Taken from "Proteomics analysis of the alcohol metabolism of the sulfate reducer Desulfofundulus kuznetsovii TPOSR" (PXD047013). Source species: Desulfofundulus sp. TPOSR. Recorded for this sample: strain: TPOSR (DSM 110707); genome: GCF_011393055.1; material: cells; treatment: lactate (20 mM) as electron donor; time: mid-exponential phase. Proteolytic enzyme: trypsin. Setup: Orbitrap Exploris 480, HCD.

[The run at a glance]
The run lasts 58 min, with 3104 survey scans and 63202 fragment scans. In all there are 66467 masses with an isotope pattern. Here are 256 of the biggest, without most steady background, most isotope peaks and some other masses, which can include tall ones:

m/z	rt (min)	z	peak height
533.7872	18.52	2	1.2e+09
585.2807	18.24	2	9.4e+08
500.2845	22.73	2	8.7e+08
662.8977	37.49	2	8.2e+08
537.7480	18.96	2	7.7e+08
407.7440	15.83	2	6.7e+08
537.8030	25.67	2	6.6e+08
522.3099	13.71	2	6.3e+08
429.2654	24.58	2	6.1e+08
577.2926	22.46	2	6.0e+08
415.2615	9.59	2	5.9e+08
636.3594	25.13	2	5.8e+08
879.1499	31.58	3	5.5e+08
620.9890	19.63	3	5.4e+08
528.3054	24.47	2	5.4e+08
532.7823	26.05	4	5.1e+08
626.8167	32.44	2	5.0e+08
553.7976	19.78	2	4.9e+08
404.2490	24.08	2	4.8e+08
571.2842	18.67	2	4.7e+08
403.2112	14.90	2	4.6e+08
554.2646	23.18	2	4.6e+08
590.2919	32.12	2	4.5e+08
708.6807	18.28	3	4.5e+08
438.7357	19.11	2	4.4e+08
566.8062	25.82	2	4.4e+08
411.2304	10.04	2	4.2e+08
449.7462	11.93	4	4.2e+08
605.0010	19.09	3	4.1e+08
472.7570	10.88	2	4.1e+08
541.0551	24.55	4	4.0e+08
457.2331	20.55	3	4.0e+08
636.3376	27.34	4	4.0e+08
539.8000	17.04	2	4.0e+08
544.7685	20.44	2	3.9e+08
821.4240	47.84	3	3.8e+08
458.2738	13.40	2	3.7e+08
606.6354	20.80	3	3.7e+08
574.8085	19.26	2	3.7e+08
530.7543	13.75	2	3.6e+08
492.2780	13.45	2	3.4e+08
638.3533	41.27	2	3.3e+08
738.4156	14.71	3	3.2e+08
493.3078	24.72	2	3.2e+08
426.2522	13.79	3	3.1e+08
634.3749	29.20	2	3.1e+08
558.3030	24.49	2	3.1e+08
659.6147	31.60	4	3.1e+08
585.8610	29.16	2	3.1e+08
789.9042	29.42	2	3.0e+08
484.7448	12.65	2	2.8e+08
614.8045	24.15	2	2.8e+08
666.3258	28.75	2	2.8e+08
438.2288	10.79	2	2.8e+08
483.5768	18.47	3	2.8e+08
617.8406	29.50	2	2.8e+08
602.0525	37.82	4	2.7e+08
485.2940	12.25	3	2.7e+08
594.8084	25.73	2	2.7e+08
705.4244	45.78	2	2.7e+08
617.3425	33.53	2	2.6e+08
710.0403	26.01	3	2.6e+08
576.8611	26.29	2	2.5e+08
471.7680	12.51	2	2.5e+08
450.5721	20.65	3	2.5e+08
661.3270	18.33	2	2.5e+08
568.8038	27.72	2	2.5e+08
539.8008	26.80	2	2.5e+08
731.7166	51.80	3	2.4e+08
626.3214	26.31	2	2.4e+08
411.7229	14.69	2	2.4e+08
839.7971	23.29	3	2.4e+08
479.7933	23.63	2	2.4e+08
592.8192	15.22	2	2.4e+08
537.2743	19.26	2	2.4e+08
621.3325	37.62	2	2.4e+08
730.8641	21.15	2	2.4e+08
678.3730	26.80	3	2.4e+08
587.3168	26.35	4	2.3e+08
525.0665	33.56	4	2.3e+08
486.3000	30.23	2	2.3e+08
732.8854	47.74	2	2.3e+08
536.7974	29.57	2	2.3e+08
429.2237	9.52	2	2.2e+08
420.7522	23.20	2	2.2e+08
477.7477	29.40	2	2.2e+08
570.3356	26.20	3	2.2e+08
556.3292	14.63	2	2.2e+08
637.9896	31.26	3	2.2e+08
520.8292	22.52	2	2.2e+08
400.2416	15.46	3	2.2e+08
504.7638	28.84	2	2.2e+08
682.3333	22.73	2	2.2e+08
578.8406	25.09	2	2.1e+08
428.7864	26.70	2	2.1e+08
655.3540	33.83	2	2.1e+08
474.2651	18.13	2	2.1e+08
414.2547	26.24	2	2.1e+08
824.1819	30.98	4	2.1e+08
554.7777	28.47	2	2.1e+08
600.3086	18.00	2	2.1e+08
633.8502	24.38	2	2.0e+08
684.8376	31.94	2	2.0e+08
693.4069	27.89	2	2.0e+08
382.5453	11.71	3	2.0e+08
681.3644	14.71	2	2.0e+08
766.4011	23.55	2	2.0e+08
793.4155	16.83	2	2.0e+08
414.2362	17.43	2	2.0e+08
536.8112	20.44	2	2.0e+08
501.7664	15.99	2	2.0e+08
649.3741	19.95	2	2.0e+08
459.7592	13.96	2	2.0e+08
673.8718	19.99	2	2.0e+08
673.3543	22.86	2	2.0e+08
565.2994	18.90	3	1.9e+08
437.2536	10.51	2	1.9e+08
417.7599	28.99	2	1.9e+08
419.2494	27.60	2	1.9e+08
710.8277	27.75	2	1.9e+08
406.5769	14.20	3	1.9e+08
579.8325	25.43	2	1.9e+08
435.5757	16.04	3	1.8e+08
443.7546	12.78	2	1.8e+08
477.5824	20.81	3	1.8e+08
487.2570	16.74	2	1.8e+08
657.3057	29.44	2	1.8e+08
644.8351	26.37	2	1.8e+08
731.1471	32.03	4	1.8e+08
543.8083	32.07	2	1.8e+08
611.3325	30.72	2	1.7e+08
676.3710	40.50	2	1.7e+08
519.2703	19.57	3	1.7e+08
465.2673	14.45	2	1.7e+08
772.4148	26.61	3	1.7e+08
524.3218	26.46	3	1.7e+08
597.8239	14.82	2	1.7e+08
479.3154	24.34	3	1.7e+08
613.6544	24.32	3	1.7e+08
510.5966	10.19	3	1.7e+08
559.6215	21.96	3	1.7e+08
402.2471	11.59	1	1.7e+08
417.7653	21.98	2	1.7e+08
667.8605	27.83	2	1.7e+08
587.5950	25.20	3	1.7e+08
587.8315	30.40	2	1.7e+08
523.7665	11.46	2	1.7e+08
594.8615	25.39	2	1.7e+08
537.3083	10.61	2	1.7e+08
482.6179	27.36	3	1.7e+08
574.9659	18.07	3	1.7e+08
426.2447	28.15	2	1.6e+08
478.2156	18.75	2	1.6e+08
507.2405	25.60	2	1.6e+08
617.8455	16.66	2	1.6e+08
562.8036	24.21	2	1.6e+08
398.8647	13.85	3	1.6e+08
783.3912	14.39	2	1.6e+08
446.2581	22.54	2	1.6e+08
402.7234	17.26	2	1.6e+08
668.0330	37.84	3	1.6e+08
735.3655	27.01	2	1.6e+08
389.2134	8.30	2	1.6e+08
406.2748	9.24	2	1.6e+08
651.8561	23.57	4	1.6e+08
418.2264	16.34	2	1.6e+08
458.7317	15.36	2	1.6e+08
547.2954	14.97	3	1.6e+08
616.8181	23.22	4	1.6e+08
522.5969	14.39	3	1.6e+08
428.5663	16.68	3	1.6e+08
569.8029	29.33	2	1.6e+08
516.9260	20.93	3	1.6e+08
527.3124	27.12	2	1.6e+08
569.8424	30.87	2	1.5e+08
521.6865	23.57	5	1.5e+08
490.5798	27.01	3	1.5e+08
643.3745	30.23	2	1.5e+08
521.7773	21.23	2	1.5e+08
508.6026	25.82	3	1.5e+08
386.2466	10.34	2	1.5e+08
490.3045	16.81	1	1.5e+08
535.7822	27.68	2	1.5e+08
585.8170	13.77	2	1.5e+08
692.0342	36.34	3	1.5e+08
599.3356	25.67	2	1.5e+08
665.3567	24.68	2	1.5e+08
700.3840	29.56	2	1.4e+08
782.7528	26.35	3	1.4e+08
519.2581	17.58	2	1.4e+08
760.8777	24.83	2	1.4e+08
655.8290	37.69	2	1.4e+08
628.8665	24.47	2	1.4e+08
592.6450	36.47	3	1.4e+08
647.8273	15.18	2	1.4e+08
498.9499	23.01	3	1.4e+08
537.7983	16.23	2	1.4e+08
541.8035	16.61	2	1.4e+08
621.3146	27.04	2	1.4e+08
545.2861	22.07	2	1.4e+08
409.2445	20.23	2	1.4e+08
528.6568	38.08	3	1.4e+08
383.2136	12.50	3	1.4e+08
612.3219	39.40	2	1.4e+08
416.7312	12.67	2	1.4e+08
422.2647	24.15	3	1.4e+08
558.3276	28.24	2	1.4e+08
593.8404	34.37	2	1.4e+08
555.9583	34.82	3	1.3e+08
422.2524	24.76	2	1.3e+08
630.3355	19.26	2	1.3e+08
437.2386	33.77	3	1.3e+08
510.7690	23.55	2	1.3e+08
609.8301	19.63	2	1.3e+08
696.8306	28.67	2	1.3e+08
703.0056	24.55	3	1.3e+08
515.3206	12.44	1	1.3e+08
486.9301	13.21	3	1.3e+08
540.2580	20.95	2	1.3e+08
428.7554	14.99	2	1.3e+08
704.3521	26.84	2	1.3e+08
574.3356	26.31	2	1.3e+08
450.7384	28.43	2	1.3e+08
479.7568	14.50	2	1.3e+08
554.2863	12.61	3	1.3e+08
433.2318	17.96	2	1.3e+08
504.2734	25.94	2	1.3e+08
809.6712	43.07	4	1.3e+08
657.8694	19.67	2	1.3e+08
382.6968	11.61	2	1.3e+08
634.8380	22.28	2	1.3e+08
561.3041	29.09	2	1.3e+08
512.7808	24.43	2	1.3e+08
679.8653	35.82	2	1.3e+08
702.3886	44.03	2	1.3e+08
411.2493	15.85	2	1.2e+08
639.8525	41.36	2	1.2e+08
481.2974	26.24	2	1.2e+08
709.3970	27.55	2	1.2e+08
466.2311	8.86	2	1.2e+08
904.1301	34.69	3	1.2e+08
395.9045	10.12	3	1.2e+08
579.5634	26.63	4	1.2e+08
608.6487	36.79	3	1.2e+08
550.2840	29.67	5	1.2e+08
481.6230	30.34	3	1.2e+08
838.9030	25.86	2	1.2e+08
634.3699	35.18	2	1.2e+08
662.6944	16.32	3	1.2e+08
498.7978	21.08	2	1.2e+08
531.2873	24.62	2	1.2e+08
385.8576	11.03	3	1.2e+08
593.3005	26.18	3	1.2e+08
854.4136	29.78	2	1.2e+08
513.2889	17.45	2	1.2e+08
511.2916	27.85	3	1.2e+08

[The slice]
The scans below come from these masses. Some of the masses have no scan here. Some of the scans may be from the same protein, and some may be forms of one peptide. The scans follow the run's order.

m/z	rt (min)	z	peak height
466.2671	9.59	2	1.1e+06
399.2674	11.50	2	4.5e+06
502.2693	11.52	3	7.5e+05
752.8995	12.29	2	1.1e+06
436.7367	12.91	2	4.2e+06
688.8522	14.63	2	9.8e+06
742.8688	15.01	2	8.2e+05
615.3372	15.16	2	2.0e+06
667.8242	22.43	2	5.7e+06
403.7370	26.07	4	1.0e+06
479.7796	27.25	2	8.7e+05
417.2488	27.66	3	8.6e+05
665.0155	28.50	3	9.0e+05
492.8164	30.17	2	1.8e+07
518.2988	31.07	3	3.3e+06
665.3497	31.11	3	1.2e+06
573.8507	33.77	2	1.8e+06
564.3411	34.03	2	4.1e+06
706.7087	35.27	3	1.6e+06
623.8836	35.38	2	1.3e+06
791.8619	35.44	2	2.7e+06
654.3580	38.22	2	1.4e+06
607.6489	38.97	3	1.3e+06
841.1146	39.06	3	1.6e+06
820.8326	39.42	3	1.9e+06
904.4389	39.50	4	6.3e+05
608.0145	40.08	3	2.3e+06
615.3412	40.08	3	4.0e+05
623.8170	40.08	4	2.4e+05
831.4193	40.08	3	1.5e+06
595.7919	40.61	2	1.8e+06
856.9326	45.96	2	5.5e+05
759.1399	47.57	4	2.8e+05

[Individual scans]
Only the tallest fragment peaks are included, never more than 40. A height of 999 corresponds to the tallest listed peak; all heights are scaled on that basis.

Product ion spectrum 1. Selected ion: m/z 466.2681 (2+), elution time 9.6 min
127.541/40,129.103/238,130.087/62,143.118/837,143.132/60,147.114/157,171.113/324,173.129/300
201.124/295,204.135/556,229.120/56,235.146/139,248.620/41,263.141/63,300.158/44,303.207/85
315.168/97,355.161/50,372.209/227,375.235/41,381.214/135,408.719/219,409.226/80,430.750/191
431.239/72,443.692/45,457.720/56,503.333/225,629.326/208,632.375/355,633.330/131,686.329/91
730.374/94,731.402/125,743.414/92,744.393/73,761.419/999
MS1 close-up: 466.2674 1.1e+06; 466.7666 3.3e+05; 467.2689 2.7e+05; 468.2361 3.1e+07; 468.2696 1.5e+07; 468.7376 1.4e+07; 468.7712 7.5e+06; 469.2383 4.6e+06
Peak identities: 761.419 y6, 143.118 a2, 632.375 y5, 171.113 b2, 173.129 int. SL-CO, 201.124 int. SL, 129.103 y1-H2O, 372.209 y6-H2O²⁺, 503.333 y4, 430.750 y7²⁺, 147.114 y1, 381.214 y6²⁺, 743.414 y6-H2O, 744.393 y6-NH3, 130.087 y1-NH3, 229.120 int. VE, 300.158 b3
Best candidate: AVEESLRK
Est. probability: 0.99

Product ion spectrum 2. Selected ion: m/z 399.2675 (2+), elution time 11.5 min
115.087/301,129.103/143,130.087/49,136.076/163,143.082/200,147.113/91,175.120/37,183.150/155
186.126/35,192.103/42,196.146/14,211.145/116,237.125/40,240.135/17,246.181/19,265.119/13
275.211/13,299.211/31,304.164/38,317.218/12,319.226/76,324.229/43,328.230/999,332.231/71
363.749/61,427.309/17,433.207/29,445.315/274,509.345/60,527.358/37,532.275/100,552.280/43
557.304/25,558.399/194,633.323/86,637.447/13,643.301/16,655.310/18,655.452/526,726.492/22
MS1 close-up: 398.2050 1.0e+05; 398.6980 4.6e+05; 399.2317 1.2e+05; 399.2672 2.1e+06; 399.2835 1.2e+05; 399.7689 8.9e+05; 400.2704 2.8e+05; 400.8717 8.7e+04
Peak identities: 328.230 y6²⁺, 655.452 y6, 115.087 a2, 445.315 y4, 143.082 b2, 558.399 y5, 183.150 int. PL-CO, 129.103 y1-H2O, 211.145 int. PL, 147.113 y1, 332.231 y3, 363.749 y7²⁺, 509.345 int. PLLGK, 130.087 y1-NH3, 324.229 int. PLL, 186.126 int. GK, 299.211 int. LGK, 726.492 y7, 240.135 b3, 275.211 y2
Best candidate: AAPLLGKK
Est. probability: 0.99

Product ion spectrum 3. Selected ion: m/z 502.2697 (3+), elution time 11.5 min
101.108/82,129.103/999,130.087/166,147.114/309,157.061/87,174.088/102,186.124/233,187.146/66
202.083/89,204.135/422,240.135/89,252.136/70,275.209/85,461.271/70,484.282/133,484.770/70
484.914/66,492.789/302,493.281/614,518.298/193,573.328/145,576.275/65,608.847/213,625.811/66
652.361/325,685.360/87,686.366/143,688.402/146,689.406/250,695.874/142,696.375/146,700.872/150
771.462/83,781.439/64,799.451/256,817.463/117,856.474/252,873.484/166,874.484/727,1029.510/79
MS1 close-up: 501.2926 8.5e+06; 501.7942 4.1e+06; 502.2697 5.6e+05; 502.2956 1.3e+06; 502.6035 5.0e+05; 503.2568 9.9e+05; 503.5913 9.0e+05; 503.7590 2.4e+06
Peak identities: 129.103 y1-H2O, 652.361 y11²⁺, 147.114 y1, 608.847 y10²⁺, 130.087 y1-NH3, 696.375 y12²⁺+i, 573.328 y9²⁺, 695.874 y12²⁺, 174.088 a2, 202.083 b2, 275.209 y2, 101.108 Imm-K
Best candidate: NSSANNRPFLEKK
Est. probability: 0.98
Probably mixed in: KGQGIGSGLGK, charge 2, m/z 501.29; its peaks: 186.124 b2, 204.135 y2, 461.271 y5, 518.298 y6, 688.402 y8, 873.484 y10

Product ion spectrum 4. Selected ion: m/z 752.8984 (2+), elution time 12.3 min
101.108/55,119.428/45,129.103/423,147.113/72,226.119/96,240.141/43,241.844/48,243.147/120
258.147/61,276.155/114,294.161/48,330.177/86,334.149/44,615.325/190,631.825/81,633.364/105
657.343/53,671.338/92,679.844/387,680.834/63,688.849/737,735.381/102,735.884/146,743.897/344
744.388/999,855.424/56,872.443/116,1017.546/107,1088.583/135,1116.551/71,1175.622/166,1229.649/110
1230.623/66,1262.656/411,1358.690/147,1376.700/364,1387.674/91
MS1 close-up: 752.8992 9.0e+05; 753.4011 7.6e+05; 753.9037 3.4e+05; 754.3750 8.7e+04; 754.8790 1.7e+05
Peak identities: 744.388 precursor-NH3²⁺, 688.849 y12²⁺, 129.103 y1-H2O, 1262.656 y11, 679.844 b12²⁺, 1376.700 y12, 743.897 precursor-H2O²⁺, 615.325 b11²⁺, 1175.622 y10, 1358.690 b12, 1088.583 y9, 243.147 b2, 872.443 b8, 276.155 y2, 1229.649 b11, 1017.546 y8, 633.364 y5, 226.119 b2-NH3, 671.338 b12-NH3²⁺, 330.177 b3, 631.825 y11²⁺, 147.113 y1, 1116.551 b10, 258.147 y2-H2O, 855.424 b8-NH3, 101.108 a1
Best candidate: KNSSANNRPFLEK
Est. probability: 0.99

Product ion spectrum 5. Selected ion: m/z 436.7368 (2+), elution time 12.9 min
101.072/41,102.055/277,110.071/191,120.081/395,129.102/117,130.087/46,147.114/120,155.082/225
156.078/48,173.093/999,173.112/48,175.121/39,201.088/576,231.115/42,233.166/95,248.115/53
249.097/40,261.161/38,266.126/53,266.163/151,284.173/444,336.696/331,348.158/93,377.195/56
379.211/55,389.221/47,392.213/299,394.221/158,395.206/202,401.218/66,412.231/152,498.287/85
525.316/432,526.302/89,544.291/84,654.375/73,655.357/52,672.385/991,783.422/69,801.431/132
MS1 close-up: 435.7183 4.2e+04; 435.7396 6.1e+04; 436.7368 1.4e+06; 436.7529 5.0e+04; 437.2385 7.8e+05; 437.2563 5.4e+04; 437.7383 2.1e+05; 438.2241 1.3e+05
Peak identities: 173.093 a2, 672.385 y5, 201.088 b2, 284.173 y2, 525.316 y4, 120.081 Imm-F, 336.696 y5²⁺, 392.213 y6-H2O²⁺, 102.055 Imm-E, 395.206 y3-NH3, 110.071 Imm-H, 394.221 y3-H2O, 412.231 y3, 266.163 y2-H2O, 801.431 y6, 147.114 y1, 129.102 y1-H2O, 233.166 int. FL-CO, 348.158 b3, 783.422 y6-H2O, 401.218 y6²⁺, 379.211 int. LQH, 266.126 int. QH, 655.357 y5-NH3, 389.221 int. FLQ, 130.087 y1-NH3, 101.072 Imm-Q, 261.161 int. FL
Best candidate: AEFLQHK
Est. probability: 0.99

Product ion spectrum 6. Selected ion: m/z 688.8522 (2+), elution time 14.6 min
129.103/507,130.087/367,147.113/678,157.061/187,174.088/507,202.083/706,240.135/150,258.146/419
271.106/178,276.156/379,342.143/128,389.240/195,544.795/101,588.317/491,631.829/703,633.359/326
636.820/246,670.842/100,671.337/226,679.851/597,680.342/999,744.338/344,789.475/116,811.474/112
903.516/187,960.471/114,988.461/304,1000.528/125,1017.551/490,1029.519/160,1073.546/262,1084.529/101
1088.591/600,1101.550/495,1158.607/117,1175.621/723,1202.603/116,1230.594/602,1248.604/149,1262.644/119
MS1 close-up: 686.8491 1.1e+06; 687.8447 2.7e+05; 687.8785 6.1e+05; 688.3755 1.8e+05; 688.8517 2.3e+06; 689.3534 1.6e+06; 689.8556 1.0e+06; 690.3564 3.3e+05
Compared with scan 4, this peptide measures about 128.09 Da lighter. The peaks in common include scan 4's y1, y2, y5, y8, y9, y10, y11 and y11²⁺. Shifted by that mass: scan 4's b3 to 202.083 (b2 here), b8 to 744.338 (b7 here), b10 to 988.461 (b9 here), b11 to 1101.550 (b10 here), b12 to 1230.594 (b11 here).
Peak identities: 680.342 precursor-NH3²⁺, 1175.621 y10, 202.083 b2, 631.829 y11²⁺, 147.113 y1, 1230.594 b11, 1088.591 y9, 679.851 precursor-H2O²⁺, 174.088 a2, 129.103 y1-H2O, 1101.550 b10, 588.317 y10²⁺, 1017.551 y8, 258.146 y2-H2O, 276.156 y2, 130.087 y1-NH3, 744.338 b7, 633.359 y5, 988.461 b9, 1073.546 a10, 389.240 y3, 903.516 y7, 271.106 b3-H2O, 342.143 b4-H2O, 1000.528 y8-NH3, 1262.644 y11, 1158.607 y10-NH3, 789.475 y6, 1202.603 a11, 960.471 a9, 1084.529 b10-NH3, 544.795 y9²⁺
Best candidate: NSSANNRPFLEK
Est. probability: 0.99

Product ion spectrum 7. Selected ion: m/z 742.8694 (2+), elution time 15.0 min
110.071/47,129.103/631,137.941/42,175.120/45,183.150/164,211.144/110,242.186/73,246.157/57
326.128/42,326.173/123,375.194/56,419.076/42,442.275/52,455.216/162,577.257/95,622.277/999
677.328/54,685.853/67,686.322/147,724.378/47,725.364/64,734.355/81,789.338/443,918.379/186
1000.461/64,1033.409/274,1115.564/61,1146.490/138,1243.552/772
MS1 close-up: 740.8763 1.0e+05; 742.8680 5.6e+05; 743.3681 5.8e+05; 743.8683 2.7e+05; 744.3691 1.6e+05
Peak identities: 622.277 y11²⁺, 1243.552 y11, 789.338 y7, 1033.409 y9, 918.379 y8, 183.150 int. PL-CO, 455.216 int. PLDE, 686.322 y12²⁺, 1146.490 y10, 326.173 int. PLD, 211.144 int. PL, 577.257 y5, 734.355 precursor-NH3²⁺, 242.186 b2, 246.157 y2, 375.194 y3, 175.120 y1
Best candidate: LKPLDEPDSDEAR
Est. probability: 0.99

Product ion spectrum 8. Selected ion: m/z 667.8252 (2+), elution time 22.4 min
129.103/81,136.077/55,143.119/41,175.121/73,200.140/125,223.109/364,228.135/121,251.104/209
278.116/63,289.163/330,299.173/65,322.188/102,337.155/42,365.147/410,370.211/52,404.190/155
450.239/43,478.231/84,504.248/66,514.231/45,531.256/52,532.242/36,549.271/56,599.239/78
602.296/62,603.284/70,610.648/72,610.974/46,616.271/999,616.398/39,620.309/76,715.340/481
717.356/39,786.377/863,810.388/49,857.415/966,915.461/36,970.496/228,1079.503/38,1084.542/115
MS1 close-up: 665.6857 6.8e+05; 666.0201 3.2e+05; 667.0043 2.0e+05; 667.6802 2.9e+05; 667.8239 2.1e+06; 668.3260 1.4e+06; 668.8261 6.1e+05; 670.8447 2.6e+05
Peak identities: 616.271 y5, 857.415 y8, 786.377 y7, 715.340 y6, 365.147 b3, 223.109 a2, 289.163 y2, 970.496 y9, 251.104 b2, 404.190 y3, 200.140 int. NL-CO, 228.135 int. NL, 1084.542 y10, 478.231 b4, 599.239 y5-NH3, 620.309 b6, 175.121 y1, 603.284 b6-NH3, 299.173 int. NLA, 278.116 int. YN, 602.296 b6-H2O, 549.271 b5, 136.077 Imm-Y, 370.211 int. NLAA, 531.256 b5-H2O, 450.239 a4, 337.155 a3, 532.242 b5-NH3
Best candidate: SYNLAAVPDDNR
Est. probability: 0.99

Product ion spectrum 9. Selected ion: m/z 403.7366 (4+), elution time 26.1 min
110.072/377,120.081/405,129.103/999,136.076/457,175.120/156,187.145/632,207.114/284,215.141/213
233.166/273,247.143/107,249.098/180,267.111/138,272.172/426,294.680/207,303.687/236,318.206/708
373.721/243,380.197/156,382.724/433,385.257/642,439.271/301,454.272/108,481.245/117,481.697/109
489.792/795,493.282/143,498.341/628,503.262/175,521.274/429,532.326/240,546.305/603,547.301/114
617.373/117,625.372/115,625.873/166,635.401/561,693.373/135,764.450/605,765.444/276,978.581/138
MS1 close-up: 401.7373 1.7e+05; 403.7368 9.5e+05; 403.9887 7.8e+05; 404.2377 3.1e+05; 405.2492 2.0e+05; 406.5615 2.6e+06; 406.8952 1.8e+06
Peak identities: 489.792 y8²⁺, 318.206 y5²⁺, 385.257 y3, 187.145 int. TI-CO, 498.341 y4, 764.450 y6, 635.401 y5, 136.076 Imm-Y, 382.724 y6²⁺, 521.274 b5, 272.172 y2, 110.072 Imm-H, 439.271 y7²⁺, 207.114 a2, 373.721 y6-H2O²⁺, 215.141 int. TI, 249.098 int. EH-H2O, 503.262 b5-H2O, 625.873 y11²⁺+i, 175.120 y1, 380.197 int. IEH, 493.282 a5, 978.581 y8, 267.111 int. EH, 481.245 int. TIEH, 625.372 y11²⁺
Best candidate: AYKGTITIEHILPR
Est. probability: 0.99

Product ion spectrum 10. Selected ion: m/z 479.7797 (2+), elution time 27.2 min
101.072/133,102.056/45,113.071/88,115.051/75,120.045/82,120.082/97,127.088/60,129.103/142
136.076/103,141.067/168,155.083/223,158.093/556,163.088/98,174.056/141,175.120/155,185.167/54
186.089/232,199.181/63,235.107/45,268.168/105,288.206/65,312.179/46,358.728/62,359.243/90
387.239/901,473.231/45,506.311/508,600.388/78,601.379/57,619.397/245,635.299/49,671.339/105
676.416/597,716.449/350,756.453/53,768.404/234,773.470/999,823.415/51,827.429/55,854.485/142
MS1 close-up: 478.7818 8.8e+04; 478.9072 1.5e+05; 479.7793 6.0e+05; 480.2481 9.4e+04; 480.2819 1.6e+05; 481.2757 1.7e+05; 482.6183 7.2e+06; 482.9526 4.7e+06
Peak identities: 773.470 y7, 387.239 y7²⁺, 676.416 y6, 158.093 a2, 506.311 y4, 619.397 y5, 186.089 b2, 155.083 int. PG, 175.120 y1, 268.168 int. PGI, 120.082 Imm-F, 359.243 y3, 127.088 int. PG-CO
Best candidate: NAPGIFLAR
Est. probability: 0.99

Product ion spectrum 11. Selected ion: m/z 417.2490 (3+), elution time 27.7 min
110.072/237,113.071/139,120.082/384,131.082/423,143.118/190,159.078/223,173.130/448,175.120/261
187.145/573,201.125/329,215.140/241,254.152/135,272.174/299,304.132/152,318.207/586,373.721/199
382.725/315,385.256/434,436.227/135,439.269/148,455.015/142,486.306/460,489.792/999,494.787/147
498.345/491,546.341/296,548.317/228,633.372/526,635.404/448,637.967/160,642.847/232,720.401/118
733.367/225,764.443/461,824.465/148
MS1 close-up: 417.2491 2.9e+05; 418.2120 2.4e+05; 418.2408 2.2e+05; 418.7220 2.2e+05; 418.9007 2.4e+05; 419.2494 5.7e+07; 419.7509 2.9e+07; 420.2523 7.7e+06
Relative to scan 9, this peptide measures about 362.19 Da lighter. Recurring here: scan 9's y2, y3, y4, y5, y5²⁺, y6, y6²⁺ and y7²⁺. Moved by the same mass: scan 9's b5 to 159.078 (b2 here).
Peak identities: 489.792 b9²⁺, 318.207 y5²⁺, 187.145 int. TI-CO, 498.345 y4, 764.443 y6, 635.404 y5, 385.256 y3, 131.082 a2, 382.725 y6²⁺, 272.174 y2, 546.341 y9²⁺, 175.120 y1, 215.140 int. TI, 110.072 Imm-H, 159.078 b2, 373.721 y6-H2O²⁺, 439.269 y7²⁺, 254.152 b3-H2O
Best candidate: GTITIEHILPR
Est. probability: 0.99

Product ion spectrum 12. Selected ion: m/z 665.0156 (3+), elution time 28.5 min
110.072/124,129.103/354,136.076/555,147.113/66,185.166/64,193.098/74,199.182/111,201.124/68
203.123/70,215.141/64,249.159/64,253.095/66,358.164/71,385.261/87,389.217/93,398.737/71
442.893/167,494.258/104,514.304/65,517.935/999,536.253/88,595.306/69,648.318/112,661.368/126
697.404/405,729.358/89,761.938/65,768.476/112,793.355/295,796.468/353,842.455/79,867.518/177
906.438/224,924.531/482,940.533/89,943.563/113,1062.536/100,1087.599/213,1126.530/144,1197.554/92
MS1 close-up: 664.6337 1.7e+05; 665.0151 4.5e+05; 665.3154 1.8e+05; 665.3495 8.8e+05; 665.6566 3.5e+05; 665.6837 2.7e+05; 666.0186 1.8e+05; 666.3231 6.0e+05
Peak identities: 136.076 Imm-Y, 924.531 b9, 697.404 b6, 796.468 b7, 793.355 y8, 906.438 y9, 1087.599 b10, 867.518 b8, 1126.530 y11, 768.476 a7, 389.217 y5, 1197.554 y12, 729.358 y8-CH4SO, 536.253 y6, 398.737 b7²⁺
Best candidate: RLQELGVAGYLEQM[+15.9949]GGAKG
Est. probability: 0.90

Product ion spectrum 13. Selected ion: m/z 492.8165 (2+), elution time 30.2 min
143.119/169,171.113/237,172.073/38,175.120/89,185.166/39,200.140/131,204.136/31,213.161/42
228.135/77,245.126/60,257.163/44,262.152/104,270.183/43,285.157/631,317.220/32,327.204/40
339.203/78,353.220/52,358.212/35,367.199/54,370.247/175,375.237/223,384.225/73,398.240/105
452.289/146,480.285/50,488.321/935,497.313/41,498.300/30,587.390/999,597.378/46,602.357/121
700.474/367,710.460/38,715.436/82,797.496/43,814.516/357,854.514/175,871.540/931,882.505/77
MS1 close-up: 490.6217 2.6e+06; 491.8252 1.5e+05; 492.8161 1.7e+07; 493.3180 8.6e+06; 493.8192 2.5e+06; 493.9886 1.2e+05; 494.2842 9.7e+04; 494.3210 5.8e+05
Peak identities: 587.390 y5, 488.321 y4, 871.540 y8, 285.157 b3, 700.474 y6, 814.516 y7, 171.113 b2, 375.237 y3, 854.514 y8-NH3, 370.247 a4, 143.119 a2, 200.140 int. NL-CO, 398.240 b4, 262.152 y2, 175.120 y1, 228.135 int. NL, 384.225 int. GNLV, 245.126 y2-NH3, 480.285 b5-NH3, 257.163 a3, 797.496 y7-NH3, 213.161 int. LV, 497.313 b5, 327.204 int. NLV, 185.166 int. LV-CO, 172.073 int. GN, 358.212 y3-NH3
Best candidate: IGNLVLLSR
Est. probability: 0.99

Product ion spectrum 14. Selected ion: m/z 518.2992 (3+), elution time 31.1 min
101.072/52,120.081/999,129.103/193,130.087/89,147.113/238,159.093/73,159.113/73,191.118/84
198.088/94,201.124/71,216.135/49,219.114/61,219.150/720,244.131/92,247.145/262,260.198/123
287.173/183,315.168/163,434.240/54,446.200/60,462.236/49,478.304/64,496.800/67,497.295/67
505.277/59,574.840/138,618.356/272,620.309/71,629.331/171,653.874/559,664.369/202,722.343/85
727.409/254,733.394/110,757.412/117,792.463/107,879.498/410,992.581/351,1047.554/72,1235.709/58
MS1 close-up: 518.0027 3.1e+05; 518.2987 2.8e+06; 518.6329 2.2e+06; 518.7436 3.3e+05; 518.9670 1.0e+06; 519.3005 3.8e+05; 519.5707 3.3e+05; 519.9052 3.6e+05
Peak identities: 120.081 Imm-F, 219.150 a2, 653.874 y13²⁺, 879.498 y8, 992.581 y9, 618.356 y12²⁺, 247.145 b2, 727.409 y14²⁺, 147.113 y1, 664.369 y6, 129.103 y1-H2O, 315.168 int. KGE, 574.840 y11²⁺, 260.198 y2, 792.463 y7, 244.131 int. SGV, 130.087 y1-NH3, 191.118 int. FA-CO, 201.124 int. IS, 496.800 y9²⁺, 478.304 y4, 219.114 int. FA, 1235.709 y12, 434.240 a5, 462.236 b5, 216.135 int. SK
Best candidate: VFASGVISKGEAFIK
Est. probability: 0.99

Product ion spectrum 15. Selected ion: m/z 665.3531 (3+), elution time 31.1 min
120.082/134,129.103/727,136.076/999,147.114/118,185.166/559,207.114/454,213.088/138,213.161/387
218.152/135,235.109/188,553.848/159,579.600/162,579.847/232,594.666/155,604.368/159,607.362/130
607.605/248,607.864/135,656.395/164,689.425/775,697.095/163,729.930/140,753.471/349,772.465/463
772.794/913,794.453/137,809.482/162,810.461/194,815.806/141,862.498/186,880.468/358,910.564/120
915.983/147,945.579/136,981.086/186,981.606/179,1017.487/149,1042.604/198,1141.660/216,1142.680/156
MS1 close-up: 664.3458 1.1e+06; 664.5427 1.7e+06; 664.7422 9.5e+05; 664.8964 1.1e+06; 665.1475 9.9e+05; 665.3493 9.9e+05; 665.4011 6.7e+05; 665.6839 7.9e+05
Peak identities: 136.076 Imm-Y, 129.103 y1-H2O, 207.114 a2, 880.468 y16²⁺, 1141.660 y10, 1042.604 y9, 235.109 b2, 656.395 y12²⁺, 915.983 y17²⁺, 729.930 y13²⁺, 794.453 y14²⁺, 218.152 y2, 120.082 Imm-F, 147.114 y1
Best candidate: YAGDEFAVVTVRPLEEAK
Est. probability: 0.90

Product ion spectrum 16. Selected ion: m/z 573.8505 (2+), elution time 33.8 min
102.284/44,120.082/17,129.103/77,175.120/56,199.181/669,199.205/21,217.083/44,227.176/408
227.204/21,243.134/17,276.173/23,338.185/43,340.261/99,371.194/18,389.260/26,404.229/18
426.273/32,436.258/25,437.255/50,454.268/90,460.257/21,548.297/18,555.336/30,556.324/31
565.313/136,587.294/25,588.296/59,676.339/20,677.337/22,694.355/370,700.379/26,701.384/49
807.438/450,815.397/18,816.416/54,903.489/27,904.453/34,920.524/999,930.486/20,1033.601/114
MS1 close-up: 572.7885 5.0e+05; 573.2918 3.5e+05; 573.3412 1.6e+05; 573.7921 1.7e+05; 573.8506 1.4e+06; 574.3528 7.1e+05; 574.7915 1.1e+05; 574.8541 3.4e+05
Peak identities: 920.524 y7, 199.181 a2, 807.438 y6, 227.176 b2, 694.355 y5, 565.313 y4, 1033.601 y8, 340.261 b3, 175.120 y1, 437.255 y3, 338.185 y2, 903.489 y7-NH3, 676.339 y5-H2O, 371.194 int. LEQ, 404.229 y6²⁺, 243.134 int. LE
Best candidate: IILLEQVYR
Est. probability: 0.99

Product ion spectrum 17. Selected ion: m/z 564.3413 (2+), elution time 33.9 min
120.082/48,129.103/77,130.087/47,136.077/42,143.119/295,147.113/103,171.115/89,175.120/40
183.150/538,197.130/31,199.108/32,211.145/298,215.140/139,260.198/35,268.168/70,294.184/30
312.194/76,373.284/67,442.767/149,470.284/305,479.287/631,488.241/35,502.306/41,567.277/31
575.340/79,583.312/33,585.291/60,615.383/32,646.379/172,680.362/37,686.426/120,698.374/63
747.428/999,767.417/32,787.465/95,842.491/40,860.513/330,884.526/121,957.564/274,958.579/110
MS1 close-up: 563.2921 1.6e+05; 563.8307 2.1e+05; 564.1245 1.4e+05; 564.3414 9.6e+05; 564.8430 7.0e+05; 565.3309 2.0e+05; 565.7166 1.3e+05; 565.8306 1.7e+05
Peak identities: 747.428 y7, 479.287 y9²⁺, 183.150 int. LP-CO, 860.513 y8, 470.284 y9-H2O²⁺, 211.145 int. LP, 143.119 a2, 957.564 y9, 646.379 y6, 215.140 int. LT, 147.113 y1, 171.115 b2, 575.340 y5, 129.103 y1-H2O, 312.194 int. PLT, 268.168 b3, 373.284 y3, 585.291 int. PLTASD, 130.087 y1-NH3, 260.198 y2, 197.130 int. LT-H2O, 294.184 int. PLT-H2O
Best candidate: GLPLTASDLLK
Est. probability: 0.99

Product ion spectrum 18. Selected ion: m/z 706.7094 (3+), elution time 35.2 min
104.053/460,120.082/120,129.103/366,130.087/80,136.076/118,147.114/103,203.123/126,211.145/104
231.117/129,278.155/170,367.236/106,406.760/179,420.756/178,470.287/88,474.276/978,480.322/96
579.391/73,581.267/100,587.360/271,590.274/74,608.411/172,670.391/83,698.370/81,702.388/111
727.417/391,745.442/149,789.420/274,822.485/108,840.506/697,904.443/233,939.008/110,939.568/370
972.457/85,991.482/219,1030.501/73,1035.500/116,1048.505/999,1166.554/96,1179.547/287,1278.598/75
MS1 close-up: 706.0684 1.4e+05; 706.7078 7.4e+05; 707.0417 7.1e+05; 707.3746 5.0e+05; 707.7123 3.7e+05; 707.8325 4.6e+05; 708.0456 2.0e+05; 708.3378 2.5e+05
Peak identities: 1048.505 y10, 474.276 y4, 840.506 b8, 104.053 Imm-M, 727.417 b7, 939.568 b9, 129.103 y1-H2O, 1179.547 y11, 789.420 y7, 587.360 y5, 904.443 y8, 991.482 y9, 420.756 b8²⁺, 278.155 y2, 231.117 int. VM, 203.123 int. VM-CO, 702.388 y6, 822.485 b8-H2O, 367.236 int. PLVG, 211.145 int. PL, 147.114 y1, 581.267 y11-H2O²⁺, 480.322 int. PLVGI, 470.287 b9²⁺, 670.391 b6, 130.087 y1-NH3, 1278.598 y12, 590.274 y11²⁺, 1030.501 y10-H2O, 579.391 int. PLVGIV
Best candidate: MTKPLVGIVMGSDSDLPVMK
Est. probability: 0.99

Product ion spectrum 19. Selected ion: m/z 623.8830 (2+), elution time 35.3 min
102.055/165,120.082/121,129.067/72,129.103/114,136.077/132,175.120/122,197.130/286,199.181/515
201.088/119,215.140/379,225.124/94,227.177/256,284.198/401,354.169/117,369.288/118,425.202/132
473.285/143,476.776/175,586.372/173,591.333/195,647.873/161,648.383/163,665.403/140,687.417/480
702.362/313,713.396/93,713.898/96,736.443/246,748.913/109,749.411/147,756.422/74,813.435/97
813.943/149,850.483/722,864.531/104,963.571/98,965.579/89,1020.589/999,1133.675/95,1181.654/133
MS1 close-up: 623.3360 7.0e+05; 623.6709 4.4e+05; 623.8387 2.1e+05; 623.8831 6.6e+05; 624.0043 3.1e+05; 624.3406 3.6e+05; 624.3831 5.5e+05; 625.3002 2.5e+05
Peak identities: 1020.589 y9, 850.483 y7, 199.181 a2, 687.417 y6, 284.198 b3, 215.140 int. TI, 197.130 int. TI-H2O, 227.177 b2, 586.372 y5, 473.285 y4, 136.077 Imm-Y, 175.120 y1, 963.571 y8, 1133.675 y10
Best candidate: LLGLYTIQVAR
Est. probability: 0.99

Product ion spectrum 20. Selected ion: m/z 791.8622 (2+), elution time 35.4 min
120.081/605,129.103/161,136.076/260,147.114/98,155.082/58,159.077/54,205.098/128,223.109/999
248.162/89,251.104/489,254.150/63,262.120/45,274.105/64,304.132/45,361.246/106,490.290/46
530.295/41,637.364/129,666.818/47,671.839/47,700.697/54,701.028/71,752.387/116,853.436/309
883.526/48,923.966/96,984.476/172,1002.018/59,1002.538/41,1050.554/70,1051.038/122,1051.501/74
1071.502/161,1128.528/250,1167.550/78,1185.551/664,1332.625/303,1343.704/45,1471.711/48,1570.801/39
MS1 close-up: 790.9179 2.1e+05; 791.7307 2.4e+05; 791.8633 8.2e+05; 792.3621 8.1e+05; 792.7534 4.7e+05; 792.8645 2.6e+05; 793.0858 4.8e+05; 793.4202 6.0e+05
Peak identities: 223.109 a2, 1185.551 y11, 120.081 Imm-F, 251.104 b2, 853.436 y7, 1332.625 y12, 136.076 Imm-Y, 1128.528 y10, 984.476 y8, 129.103 y1-H2O, 1071.502 y9, 637.364 y5, 205.098 int. FG, 752.387 y6, 361.246 y3, 147.114 y1, 248.162 y2, 1167.550 y11-H2O, 666.818 y12²⁺, 490.290 y4, 262.120 int. FGG
Best candidate: SYFGGSMTDFELTK
Est. probability: 0.99

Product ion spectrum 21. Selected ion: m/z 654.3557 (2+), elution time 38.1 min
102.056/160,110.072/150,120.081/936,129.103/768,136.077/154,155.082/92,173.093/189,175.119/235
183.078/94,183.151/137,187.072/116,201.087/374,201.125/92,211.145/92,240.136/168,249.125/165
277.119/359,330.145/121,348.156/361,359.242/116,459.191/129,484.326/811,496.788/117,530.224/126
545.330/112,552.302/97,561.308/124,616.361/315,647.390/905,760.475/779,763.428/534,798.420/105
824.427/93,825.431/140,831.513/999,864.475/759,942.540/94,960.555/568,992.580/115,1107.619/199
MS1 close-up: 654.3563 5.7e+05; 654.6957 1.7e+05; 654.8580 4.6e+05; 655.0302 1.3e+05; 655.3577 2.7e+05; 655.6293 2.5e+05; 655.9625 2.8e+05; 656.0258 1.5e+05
Peak identities: 831.513 y7, 120.081 Imm-F, 647.390 y5, 484.326 y4, 760.475 y6, 960.555 y8, 201.087 b2, 348.156 b3, 277.119 int. FE, 175.119 y1, 1107.619 y9, 173.093 a2, 249.125 int. FE-CO, 102.056 a1, 136.077 Imm-Y, 183.151 int. PL-CO, 459.191 b4-H2O, 530.224 b5-H2O, 330.145 b3-H2O, 942.540 y8-H2O, 183.078 b2-H2O, 211.145 int. PL
Best candidate: EAFEALYPLVR
Est. probability: 0.99

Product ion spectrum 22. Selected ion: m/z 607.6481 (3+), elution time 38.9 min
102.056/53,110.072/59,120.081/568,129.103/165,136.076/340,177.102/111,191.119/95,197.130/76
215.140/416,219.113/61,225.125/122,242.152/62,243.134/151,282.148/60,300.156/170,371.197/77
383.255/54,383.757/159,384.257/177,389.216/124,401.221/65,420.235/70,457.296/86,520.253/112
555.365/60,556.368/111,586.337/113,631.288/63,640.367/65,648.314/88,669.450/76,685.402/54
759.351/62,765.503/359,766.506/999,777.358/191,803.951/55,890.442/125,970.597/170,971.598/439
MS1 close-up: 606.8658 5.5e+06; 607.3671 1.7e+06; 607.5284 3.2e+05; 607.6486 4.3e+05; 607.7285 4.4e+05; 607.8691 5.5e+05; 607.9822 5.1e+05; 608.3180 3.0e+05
Peak identities: 136.076 Imm-Y, 777.358 y8, 300.156 int. ELG, 890.442 y9, 389.216 y5, 225.125 b2-NH3, 520.253 y6, 648.314 y7, 371.197 b3, 640.367 b6, 631.288 y7-NH3, 759.351 y8-H2O, 242.152 b2, 282.148 int. ELG-H2O, 102.056 Imm-E
Best candidate: LQELGVAGYLEQMGGAKG
Est. probability: 0.90

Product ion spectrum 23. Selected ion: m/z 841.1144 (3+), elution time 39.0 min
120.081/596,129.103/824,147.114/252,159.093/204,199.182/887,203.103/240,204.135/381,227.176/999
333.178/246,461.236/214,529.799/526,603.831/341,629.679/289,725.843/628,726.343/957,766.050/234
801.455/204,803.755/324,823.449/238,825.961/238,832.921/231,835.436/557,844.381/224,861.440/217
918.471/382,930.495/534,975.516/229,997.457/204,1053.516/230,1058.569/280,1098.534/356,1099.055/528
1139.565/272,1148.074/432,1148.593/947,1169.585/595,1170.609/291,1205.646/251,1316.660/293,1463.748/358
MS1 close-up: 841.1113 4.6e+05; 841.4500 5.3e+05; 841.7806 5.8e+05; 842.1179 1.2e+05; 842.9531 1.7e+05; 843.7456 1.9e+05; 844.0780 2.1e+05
Peak identities: 227.176 b2, 199.182 a2, 129.103 y1-H2O, 120.081 Imm-F, 1169.585 b9, 835.436 precursor-NH3³⁺, 930.495 y8, 529.799 y9²⁺, 1148.074 y18²⁺, 204.135 y2, 1463.748 b11, 1098.534 y17²⁺, 1316.660 b10, 1058.569 y9, 1139.565 y18-NH3²⁺, 147.114 y1, 1205.646 y10, 333.178 y3, 461.236 y4, 801.455 y7, 159.093 Imm-W
Best candidate: LLVWEREQDFFKENILQEGK
Est. probability: 0.99

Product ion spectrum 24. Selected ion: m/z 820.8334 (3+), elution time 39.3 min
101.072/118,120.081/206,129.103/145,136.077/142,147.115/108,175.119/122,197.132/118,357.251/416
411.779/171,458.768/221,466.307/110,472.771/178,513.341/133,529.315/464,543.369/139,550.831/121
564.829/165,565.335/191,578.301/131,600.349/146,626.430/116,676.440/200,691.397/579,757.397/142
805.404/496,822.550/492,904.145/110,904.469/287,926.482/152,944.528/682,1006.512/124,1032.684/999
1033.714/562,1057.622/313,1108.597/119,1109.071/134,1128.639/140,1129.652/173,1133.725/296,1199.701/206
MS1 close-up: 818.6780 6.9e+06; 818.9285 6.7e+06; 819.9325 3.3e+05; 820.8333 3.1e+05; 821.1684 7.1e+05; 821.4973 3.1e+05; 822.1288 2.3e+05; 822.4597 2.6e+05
Peak identities: 1032.684 y10, 944.528 b11, 691.397 b8, 822.550 y8, 529.315 b12²⁺, 357.251 y3, 1057.622 b12, 1133.725 y11, 1199.701 b14, 565.335 b13²⁺+i, 472.771 b11²⁺, 411.779 y8²⁺, 564.829 b13²⁺, 600.349 b14²⁺, 129.103 y1-H2O, 1128.639 b13, 513.341 y5, 578.301 b7, 101.072 Imm-Q, 626.430 y6, 466.307 int. PVIGV, 147.115 y1
Best candidate: AAGVAAHLPGVIAAQTPLPVIGVPIK
Est. probability: 0.99

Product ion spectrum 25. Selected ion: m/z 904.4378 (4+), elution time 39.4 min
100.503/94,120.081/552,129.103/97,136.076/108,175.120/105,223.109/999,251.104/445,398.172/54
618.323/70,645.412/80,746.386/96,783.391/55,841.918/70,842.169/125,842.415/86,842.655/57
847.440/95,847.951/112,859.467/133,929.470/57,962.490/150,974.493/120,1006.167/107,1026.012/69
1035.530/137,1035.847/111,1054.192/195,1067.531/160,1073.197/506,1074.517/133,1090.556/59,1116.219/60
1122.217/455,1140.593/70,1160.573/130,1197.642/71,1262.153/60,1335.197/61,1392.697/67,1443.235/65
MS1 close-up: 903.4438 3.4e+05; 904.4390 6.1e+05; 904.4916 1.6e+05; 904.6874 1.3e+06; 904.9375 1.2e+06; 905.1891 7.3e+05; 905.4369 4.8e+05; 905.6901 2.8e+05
Peak identities: 223.109 a2, 120.081 Imm-F, 1073.197 y27³⁺, 1122.217 y28³⁺, 251.104 b2, 1054.192 y26³⁺, 962.490 y23³⁺, 859.467 y7, 1160.573 y9, 842.169 y28⁴⁺+i, 974.493 y8, 136.076 Imm-Y, 1006.167 y24³⁺, 175.120 y1, 746.386 y6, 847.440 y13²⁺, 842.415 y28⁴⁺+2i, 618.323 y5, 1140.593 y18²⁺, 841.918 y28⁴⁺, 1026.012 y16²⁺, 1392.697 y22²⁺, 1443.235 y23²⁺, 1335.197 y21²⁺, 783.391 y12²⁺, 398.172 b3
Best candidate: SYFGGSMTDFELTKEIDKYNKWDIQSIQDR
Est. probability: 0.99

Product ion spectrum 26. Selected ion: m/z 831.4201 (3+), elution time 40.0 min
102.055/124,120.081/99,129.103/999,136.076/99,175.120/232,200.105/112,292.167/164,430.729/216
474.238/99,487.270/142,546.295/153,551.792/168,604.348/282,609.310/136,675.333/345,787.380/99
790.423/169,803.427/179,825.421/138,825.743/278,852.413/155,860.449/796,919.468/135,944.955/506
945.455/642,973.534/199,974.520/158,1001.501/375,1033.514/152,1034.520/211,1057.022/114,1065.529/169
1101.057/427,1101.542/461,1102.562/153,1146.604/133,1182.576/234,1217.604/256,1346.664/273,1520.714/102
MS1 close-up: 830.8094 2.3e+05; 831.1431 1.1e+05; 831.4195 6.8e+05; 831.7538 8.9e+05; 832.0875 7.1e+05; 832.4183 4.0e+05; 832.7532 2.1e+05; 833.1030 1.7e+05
Peak identities: 860.449 y7, 945.455 y15²⁺+i, 944.955 y15²⁺, 1101.057 y18²⁺, 1001.501 y16²⁺, 675.333 y5, 604.348 b5, 825.743 precursor-NH3³⁺, 1346.664 y11, 1217.604 y10, 1182.576 y19²⁺, 175.120 y1, 430.729 y7²⁺, 973.534 y8, 803.427 y6, 1065.529 y17²⁺, 790.423 b6, 551.792 y9²⁺, 292.167 b2, 546.295 y4, 1033.514 b8, 487.270 y8²⁺, 825.421 precursor-H2O³⁺, 609.310 y10²⁺, 919.468 b7, 1146.604 b9, 102.055 Imm-E, 1057.022 y17-NH3²⁺, 200.105 int. AQ, 136.076 Imm-Y, 474.238 b4-NH3
Best candidate: KYAQIWENIEDELGKEELER
Est. probability: 0.99

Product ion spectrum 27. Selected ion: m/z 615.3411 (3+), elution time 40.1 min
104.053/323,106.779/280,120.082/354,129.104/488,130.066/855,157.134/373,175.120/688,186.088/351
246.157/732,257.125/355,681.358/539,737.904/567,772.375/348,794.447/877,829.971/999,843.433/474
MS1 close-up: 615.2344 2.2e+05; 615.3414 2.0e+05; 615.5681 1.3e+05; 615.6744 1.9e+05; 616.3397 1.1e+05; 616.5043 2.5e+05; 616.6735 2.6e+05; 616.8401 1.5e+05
Peak identities: none made
Best candidate: none found

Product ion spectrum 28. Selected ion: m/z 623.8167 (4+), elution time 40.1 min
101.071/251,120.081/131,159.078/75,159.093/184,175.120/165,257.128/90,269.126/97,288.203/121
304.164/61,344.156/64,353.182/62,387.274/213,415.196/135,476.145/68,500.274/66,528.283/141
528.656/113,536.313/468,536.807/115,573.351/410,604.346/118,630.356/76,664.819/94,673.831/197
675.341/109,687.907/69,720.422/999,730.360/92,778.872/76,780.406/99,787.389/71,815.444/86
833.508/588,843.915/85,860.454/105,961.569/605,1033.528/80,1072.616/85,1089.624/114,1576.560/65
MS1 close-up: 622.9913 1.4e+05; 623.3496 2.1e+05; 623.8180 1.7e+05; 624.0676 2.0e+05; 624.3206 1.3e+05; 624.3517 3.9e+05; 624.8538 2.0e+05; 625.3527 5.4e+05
Same neutral mass as scan 26, in a different charge state and at about the same time. Recurring here: scan 26's b5, b8, y1, y5 and y7.
Peak identities: 101.071 Imm-Q, 673.831 y11²⁺, 159.093 Imm-W, 175.120 y1, 528.283 y4-H2O, 604.346 b5, 675.341 y5, 860.454 y7, 664.819 y11-H2O²⁺, 730.360 y12²⁺, 1033.528 b8, 778.872 y13-NH3²⁺, 787.389 y13²⁺, 500.274 int. KEEL, 304.164 y2
Best candidate: KYAQIWENIEDELGKEELER
Est. probability: 0.90
Probably mixed in: ASQQLFWVLR, charge 2, m/z 624.35; its peaks: 159.078 b2, 288.203 y2, 387.274 y3, 415.196 b4, 573.351 y4, 720.422 y5, 833.508 y6, 961.569 y7, 1089.624 y8

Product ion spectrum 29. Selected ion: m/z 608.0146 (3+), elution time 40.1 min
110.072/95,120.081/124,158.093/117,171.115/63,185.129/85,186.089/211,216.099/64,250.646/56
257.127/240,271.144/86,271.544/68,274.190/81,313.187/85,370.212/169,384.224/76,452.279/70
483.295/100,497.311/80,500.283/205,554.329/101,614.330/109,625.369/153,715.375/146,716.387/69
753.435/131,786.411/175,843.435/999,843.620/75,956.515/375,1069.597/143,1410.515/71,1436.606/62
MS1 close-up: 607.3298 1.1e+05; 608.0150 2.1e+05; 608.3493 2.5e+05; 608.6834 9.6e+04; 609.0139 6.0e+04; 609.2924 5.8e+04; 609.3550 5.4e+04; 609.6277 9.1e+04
Peak identities: 843.435 y8, 956.515 y9, 257.127 b3, 186.089 b2, 500.283 y4, 786.411 y7, 370.212 b4, 625.369 b7, 715.375 y6, 1069.597 y10, 753.435 b8, 158.093 a2, 614.330 y5, 554.329 b6, 483.295 b5, 185.129 int. AI, 313.187 int. AQI, 274.190 y2, 384.224 int. LAAQ, 216.099 int. TN, 171.115 int. IG, 250.646 y4²⁺
Best candidate: NAAILAAQIIGATNPEVR
Est. probability: 0.99

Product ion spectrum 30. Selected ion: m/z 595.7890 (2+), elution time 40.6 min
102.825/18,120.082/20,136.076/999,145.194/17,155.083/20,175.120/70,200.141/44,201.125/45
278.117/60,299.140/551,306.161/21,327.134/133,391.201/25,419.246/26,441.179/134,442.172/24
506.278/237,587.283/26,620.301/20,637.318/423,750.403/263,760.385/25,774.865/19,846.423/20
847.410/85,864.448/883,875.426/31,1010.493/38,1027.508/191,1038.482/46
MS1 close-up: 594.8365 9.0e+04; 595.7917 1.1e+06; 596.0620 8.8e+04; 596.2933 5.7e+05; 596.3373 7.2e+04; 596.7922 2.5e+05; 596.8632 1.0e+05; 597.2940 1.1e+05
Peak identities: 136.076 Imm-Y, 864.448 y7, 299.140 a2, 637.318 y5, 750.403 y6, 506.278 y4, 1027.508 y8, 441.179 b3, 327.134 b2, 175.120 y1, 278.117 int. YN, 201.125 int. SL, 1010.493 y8-NH3, 587.283 precursor-NH3²⁺, 419.246 y3, 391.201 int. YNL, 306.161 y2
Best candidate: YYNLMSLMR
Est. probability: 0.99

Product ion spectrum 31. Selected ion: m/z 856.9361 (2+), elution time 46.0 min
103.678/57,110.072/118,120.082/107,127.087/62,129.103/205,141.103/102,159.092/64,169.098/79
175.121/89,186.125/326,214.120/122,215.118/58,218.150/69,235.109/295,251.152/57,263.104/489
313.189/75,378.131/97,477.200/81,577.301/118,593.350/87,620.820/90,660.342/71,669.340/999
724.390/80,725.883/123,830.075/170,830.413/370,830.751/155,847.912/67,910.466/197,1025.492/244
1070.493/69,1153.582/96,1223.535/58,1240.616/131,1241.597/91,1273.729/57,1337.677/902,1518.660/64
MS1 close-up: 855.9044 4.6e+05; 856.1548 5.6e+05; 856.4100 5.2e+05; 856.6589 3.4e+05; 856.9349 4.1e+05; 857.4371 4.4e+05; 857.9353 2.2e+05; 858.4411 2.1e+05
Peak identities: 669.340 y11²⁺, 1337.677 y11, 263.104 b2, 235.109 a2, 1025.492 y8, 910.466 y7, 1240.616 y10, 725.883 y12²⁺, 577.301 y9²⁺, 120.082 Imm-F, 1153.582 y9, 620.820 y10²⁺, 175.121 y1, 593.350 y5, 724.390 y6, 313.189 int. PSK, 660.342 y11-H2O²⁺, 847.912 precursor-H2O²⁺, 159.092 Imm-W
Best candidate: DFIPSKDWMSAFLR
Est. probability: 0.90

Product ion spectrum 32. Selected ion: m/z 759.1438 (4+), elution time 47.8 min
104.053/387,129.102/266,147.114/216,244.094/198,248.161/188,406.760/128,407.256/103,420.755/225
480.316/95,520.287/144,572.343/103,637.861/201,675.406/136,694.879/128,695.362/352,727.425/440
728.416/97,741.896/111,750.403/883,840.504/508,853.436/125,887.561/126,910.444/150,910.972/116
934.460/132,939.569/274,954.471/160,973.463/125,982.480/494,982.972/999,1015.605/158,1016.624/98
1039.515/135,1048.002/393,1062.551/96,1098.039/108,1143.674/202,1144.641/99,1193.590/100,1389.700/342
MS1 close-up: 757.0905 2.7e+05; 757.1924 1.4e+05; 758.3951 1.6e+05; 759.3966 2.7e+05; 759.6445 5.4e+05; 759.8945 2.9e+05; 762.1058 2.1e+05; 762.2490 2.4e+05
Against scan 18, this peptide measures about 915.44 Da heavier. The peaks in common include scan 18's b7, b8, b8²⁺, b9 and y1. Shifted by that mass, divided by the ion's charge: scan 18's y2 to 1193.590 (y10 here), y4 to 1389.700 (y12 here), y11²⁺ to 1048.002 (y19²⁺ here).
Peak identities: 840.504 b8, 982.480 y18²⁺, 727.425 b7, 1048.002 y19²⁺, 104.053 Imm-M, 695.362 y12²⁺, 1389.700 y12, 939.569 b9, 129.102 y1-H2O, 420.755 b8²⁺, 147.114 y1, 910.444 y16²⁺, 520.287 y4, 934.460 y8, 973.463 y18-H2O²⁺, 1193.590 y10, 1062.551 y9
Best candidate: MTKPLVGIVMGSDSDLPVMKEAVDMLEK
Est. probability: 0.90

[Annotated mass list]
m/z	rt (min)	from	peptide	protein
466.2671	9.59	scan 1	AVEESLRK	DUF1640 domain-containing protein (A0A1M6IH88)
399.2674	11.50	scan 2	AAPLLGKK	DUF262 domain-containing protein (A0A1M6BD35)
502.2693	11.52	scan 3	NSSANNRPFLEKK	DUF262 domain-containing protein (A0A1M6BD35)
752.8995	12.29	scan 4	KNSSANNRPFLEK	DUF262 domain-containing protein (A0A1M6BD35)
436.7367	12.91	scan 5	AEFLQHK	Diguanylate cyclase (GGDEF) domain-containing protein (A0A1M6J154)
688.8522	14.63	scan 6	NSSANNRPFLEK	DUF262 domain-containing protein (A0A1M6BD35)
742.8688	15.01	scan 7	LKPLDEPDSDEAR	Uncharacterized protein (A0A1M6JQX4)
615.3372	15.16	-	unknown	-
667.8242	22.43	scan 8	SYNLAAVPDDNR	DUF262 domain-containing protein (A0A1M6BD35)
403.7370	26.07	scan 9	AYKGTITIEHILPR	DUF262 domain-containing protein (A0A1M6BD35)
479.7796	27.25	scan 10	NAPGIFLAR	Uncharacterized protein (A0A1M6JQX4)
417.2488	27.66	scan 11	GTITIEHILPR	DUF262 domain-containing protein (A0A1M6BD35)
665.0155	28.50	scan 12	RLQELGVAGYLEQM[+15.9949]GGAKG	purE
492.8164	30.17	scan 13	IGNLVLLSR	DUF262 domain-containing protein (A0A1M6BD35)
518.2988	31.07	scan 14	VFASGVISKGEAFIK	DUF262 domain-containing protein (A0A1M6BD35)
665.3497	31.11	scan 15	YAGDEFAVVTVRPLEEAK	Diguanylate cyclase (GGDEF) domain-containing protein (A0A1M6J154)
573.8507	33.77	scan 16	IILLEQVYR	rlmH
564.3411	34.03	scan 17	GLPLTASDLLK	DUF262 domain-containing protein (A0A1M6BD35)
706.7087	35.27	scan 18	MTKPLVGIVMGSDSDLPVMK	purE
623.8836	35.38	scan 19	LLGLYTIQVAR	Predicted oxidoreductase, contains short-chain dehydrogenase (SDR) and DUF2520 domains (A0A1M6DZC1)
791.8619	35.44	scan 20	SYFGGSMTDFELTK	DUF262 domain-containing protein (A0A1M6BD35)
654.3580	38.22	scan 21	EAFEALYPLVR	Predicted oxidoreductase, contains short-chain dehydrogenase (SDR) and DUF2520 domains (A0A1M6DZC1)
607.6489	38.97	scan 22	LQELGVAGYLEQMGGAKG	purE
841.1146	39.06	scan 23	LLVWEREQDFFKENILQEGK	DUF262 domain-containing protein (A0A1M6BD35)
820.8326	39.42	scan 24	AAGVAAHLPGVIAAQTPLPVIGVPIK	purE
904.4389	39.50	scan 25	SYFGGSMTDFELTKEIDKYNKWDIQSIQDR	DUF262 domain-containing protein (A0A1M6BD35)
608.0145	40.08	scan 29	NAAILAAQIIGATNPEVR	purE
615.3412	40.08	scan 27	unknown	-
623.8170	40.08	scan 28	KYAQIWENIEDELGKEELER	DUF262 domain-containing protein (A0A1M6BD35)
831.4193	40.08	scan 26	KYAQIWENIEDELGKEELER	DUF262 domain-containing protein (A0A1M6BD35)
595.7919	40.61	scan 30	YYNLMSLMR	DUF262 domain-containing protein (A0A1M6BD35)
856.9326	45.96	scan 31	DFIPSKDWMSAFLR	DUF262 domain-containing protein (A0A1M6BD35)
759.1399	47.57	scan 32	MTKPLVGIVMGSDSDLPVMKEAVDMLEK	purE

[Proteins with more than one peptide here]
- Scans 2, 3, 4, 6, 8, 9, 11, 13, 14, 17, 20, 23, 25, 26, 28, 30 and 31: 16 peptides of DUF262 domain-containing protein (SAMN02745219_00395, A0A1M6BD35, Desulfofundulus thermosubterraneus). These scans cover residues 117-124, 129-148, 223-245, 247-266, 292-306, 334-356, 461-474, 497-505, 507-520 and 522-551 of its 564 residues.
- Scans 5 and 15: 2 peptides of Diguanylate cyclase (GGDEF) domain-containing protein (SAMN02745219_02483, A0A1M6J154, Desulfofundulus thermosubterraneus). These scans cover residues 128-134 and 192-209 of its 287 residues.
- Scans 7 and 10: 2 peptides of Uncharacterized protein (SAMN02745219_02674, A0A1M6JQX4, Desulfofundulus thermosubterraneus). These scans cover residues 46-54 and 62-74 of its 94 residues.
- Scans 12, 18, 22, 24, 29 and 32: 6 peptides of N5-carboxyaminoimidazole ribonucleotide mutase (purE, A0A1M6IVV6, Desulfofundulus thermosubterraneus). These scans cover residues 1-28, 65-90, 122-139 and 159-177 of its 177 residues.
- Scans 19 and 21: 2 peptides of Predicted oxidoreductase, contains short-chain dehydrogenase (SDR) and DUF2520 domains (SAMN02745219_01070, A0A1M6DZC1, Desulfofundulus thermosubterraneus). These scans cover residues 204-214 and 261-271 of its 305 residues.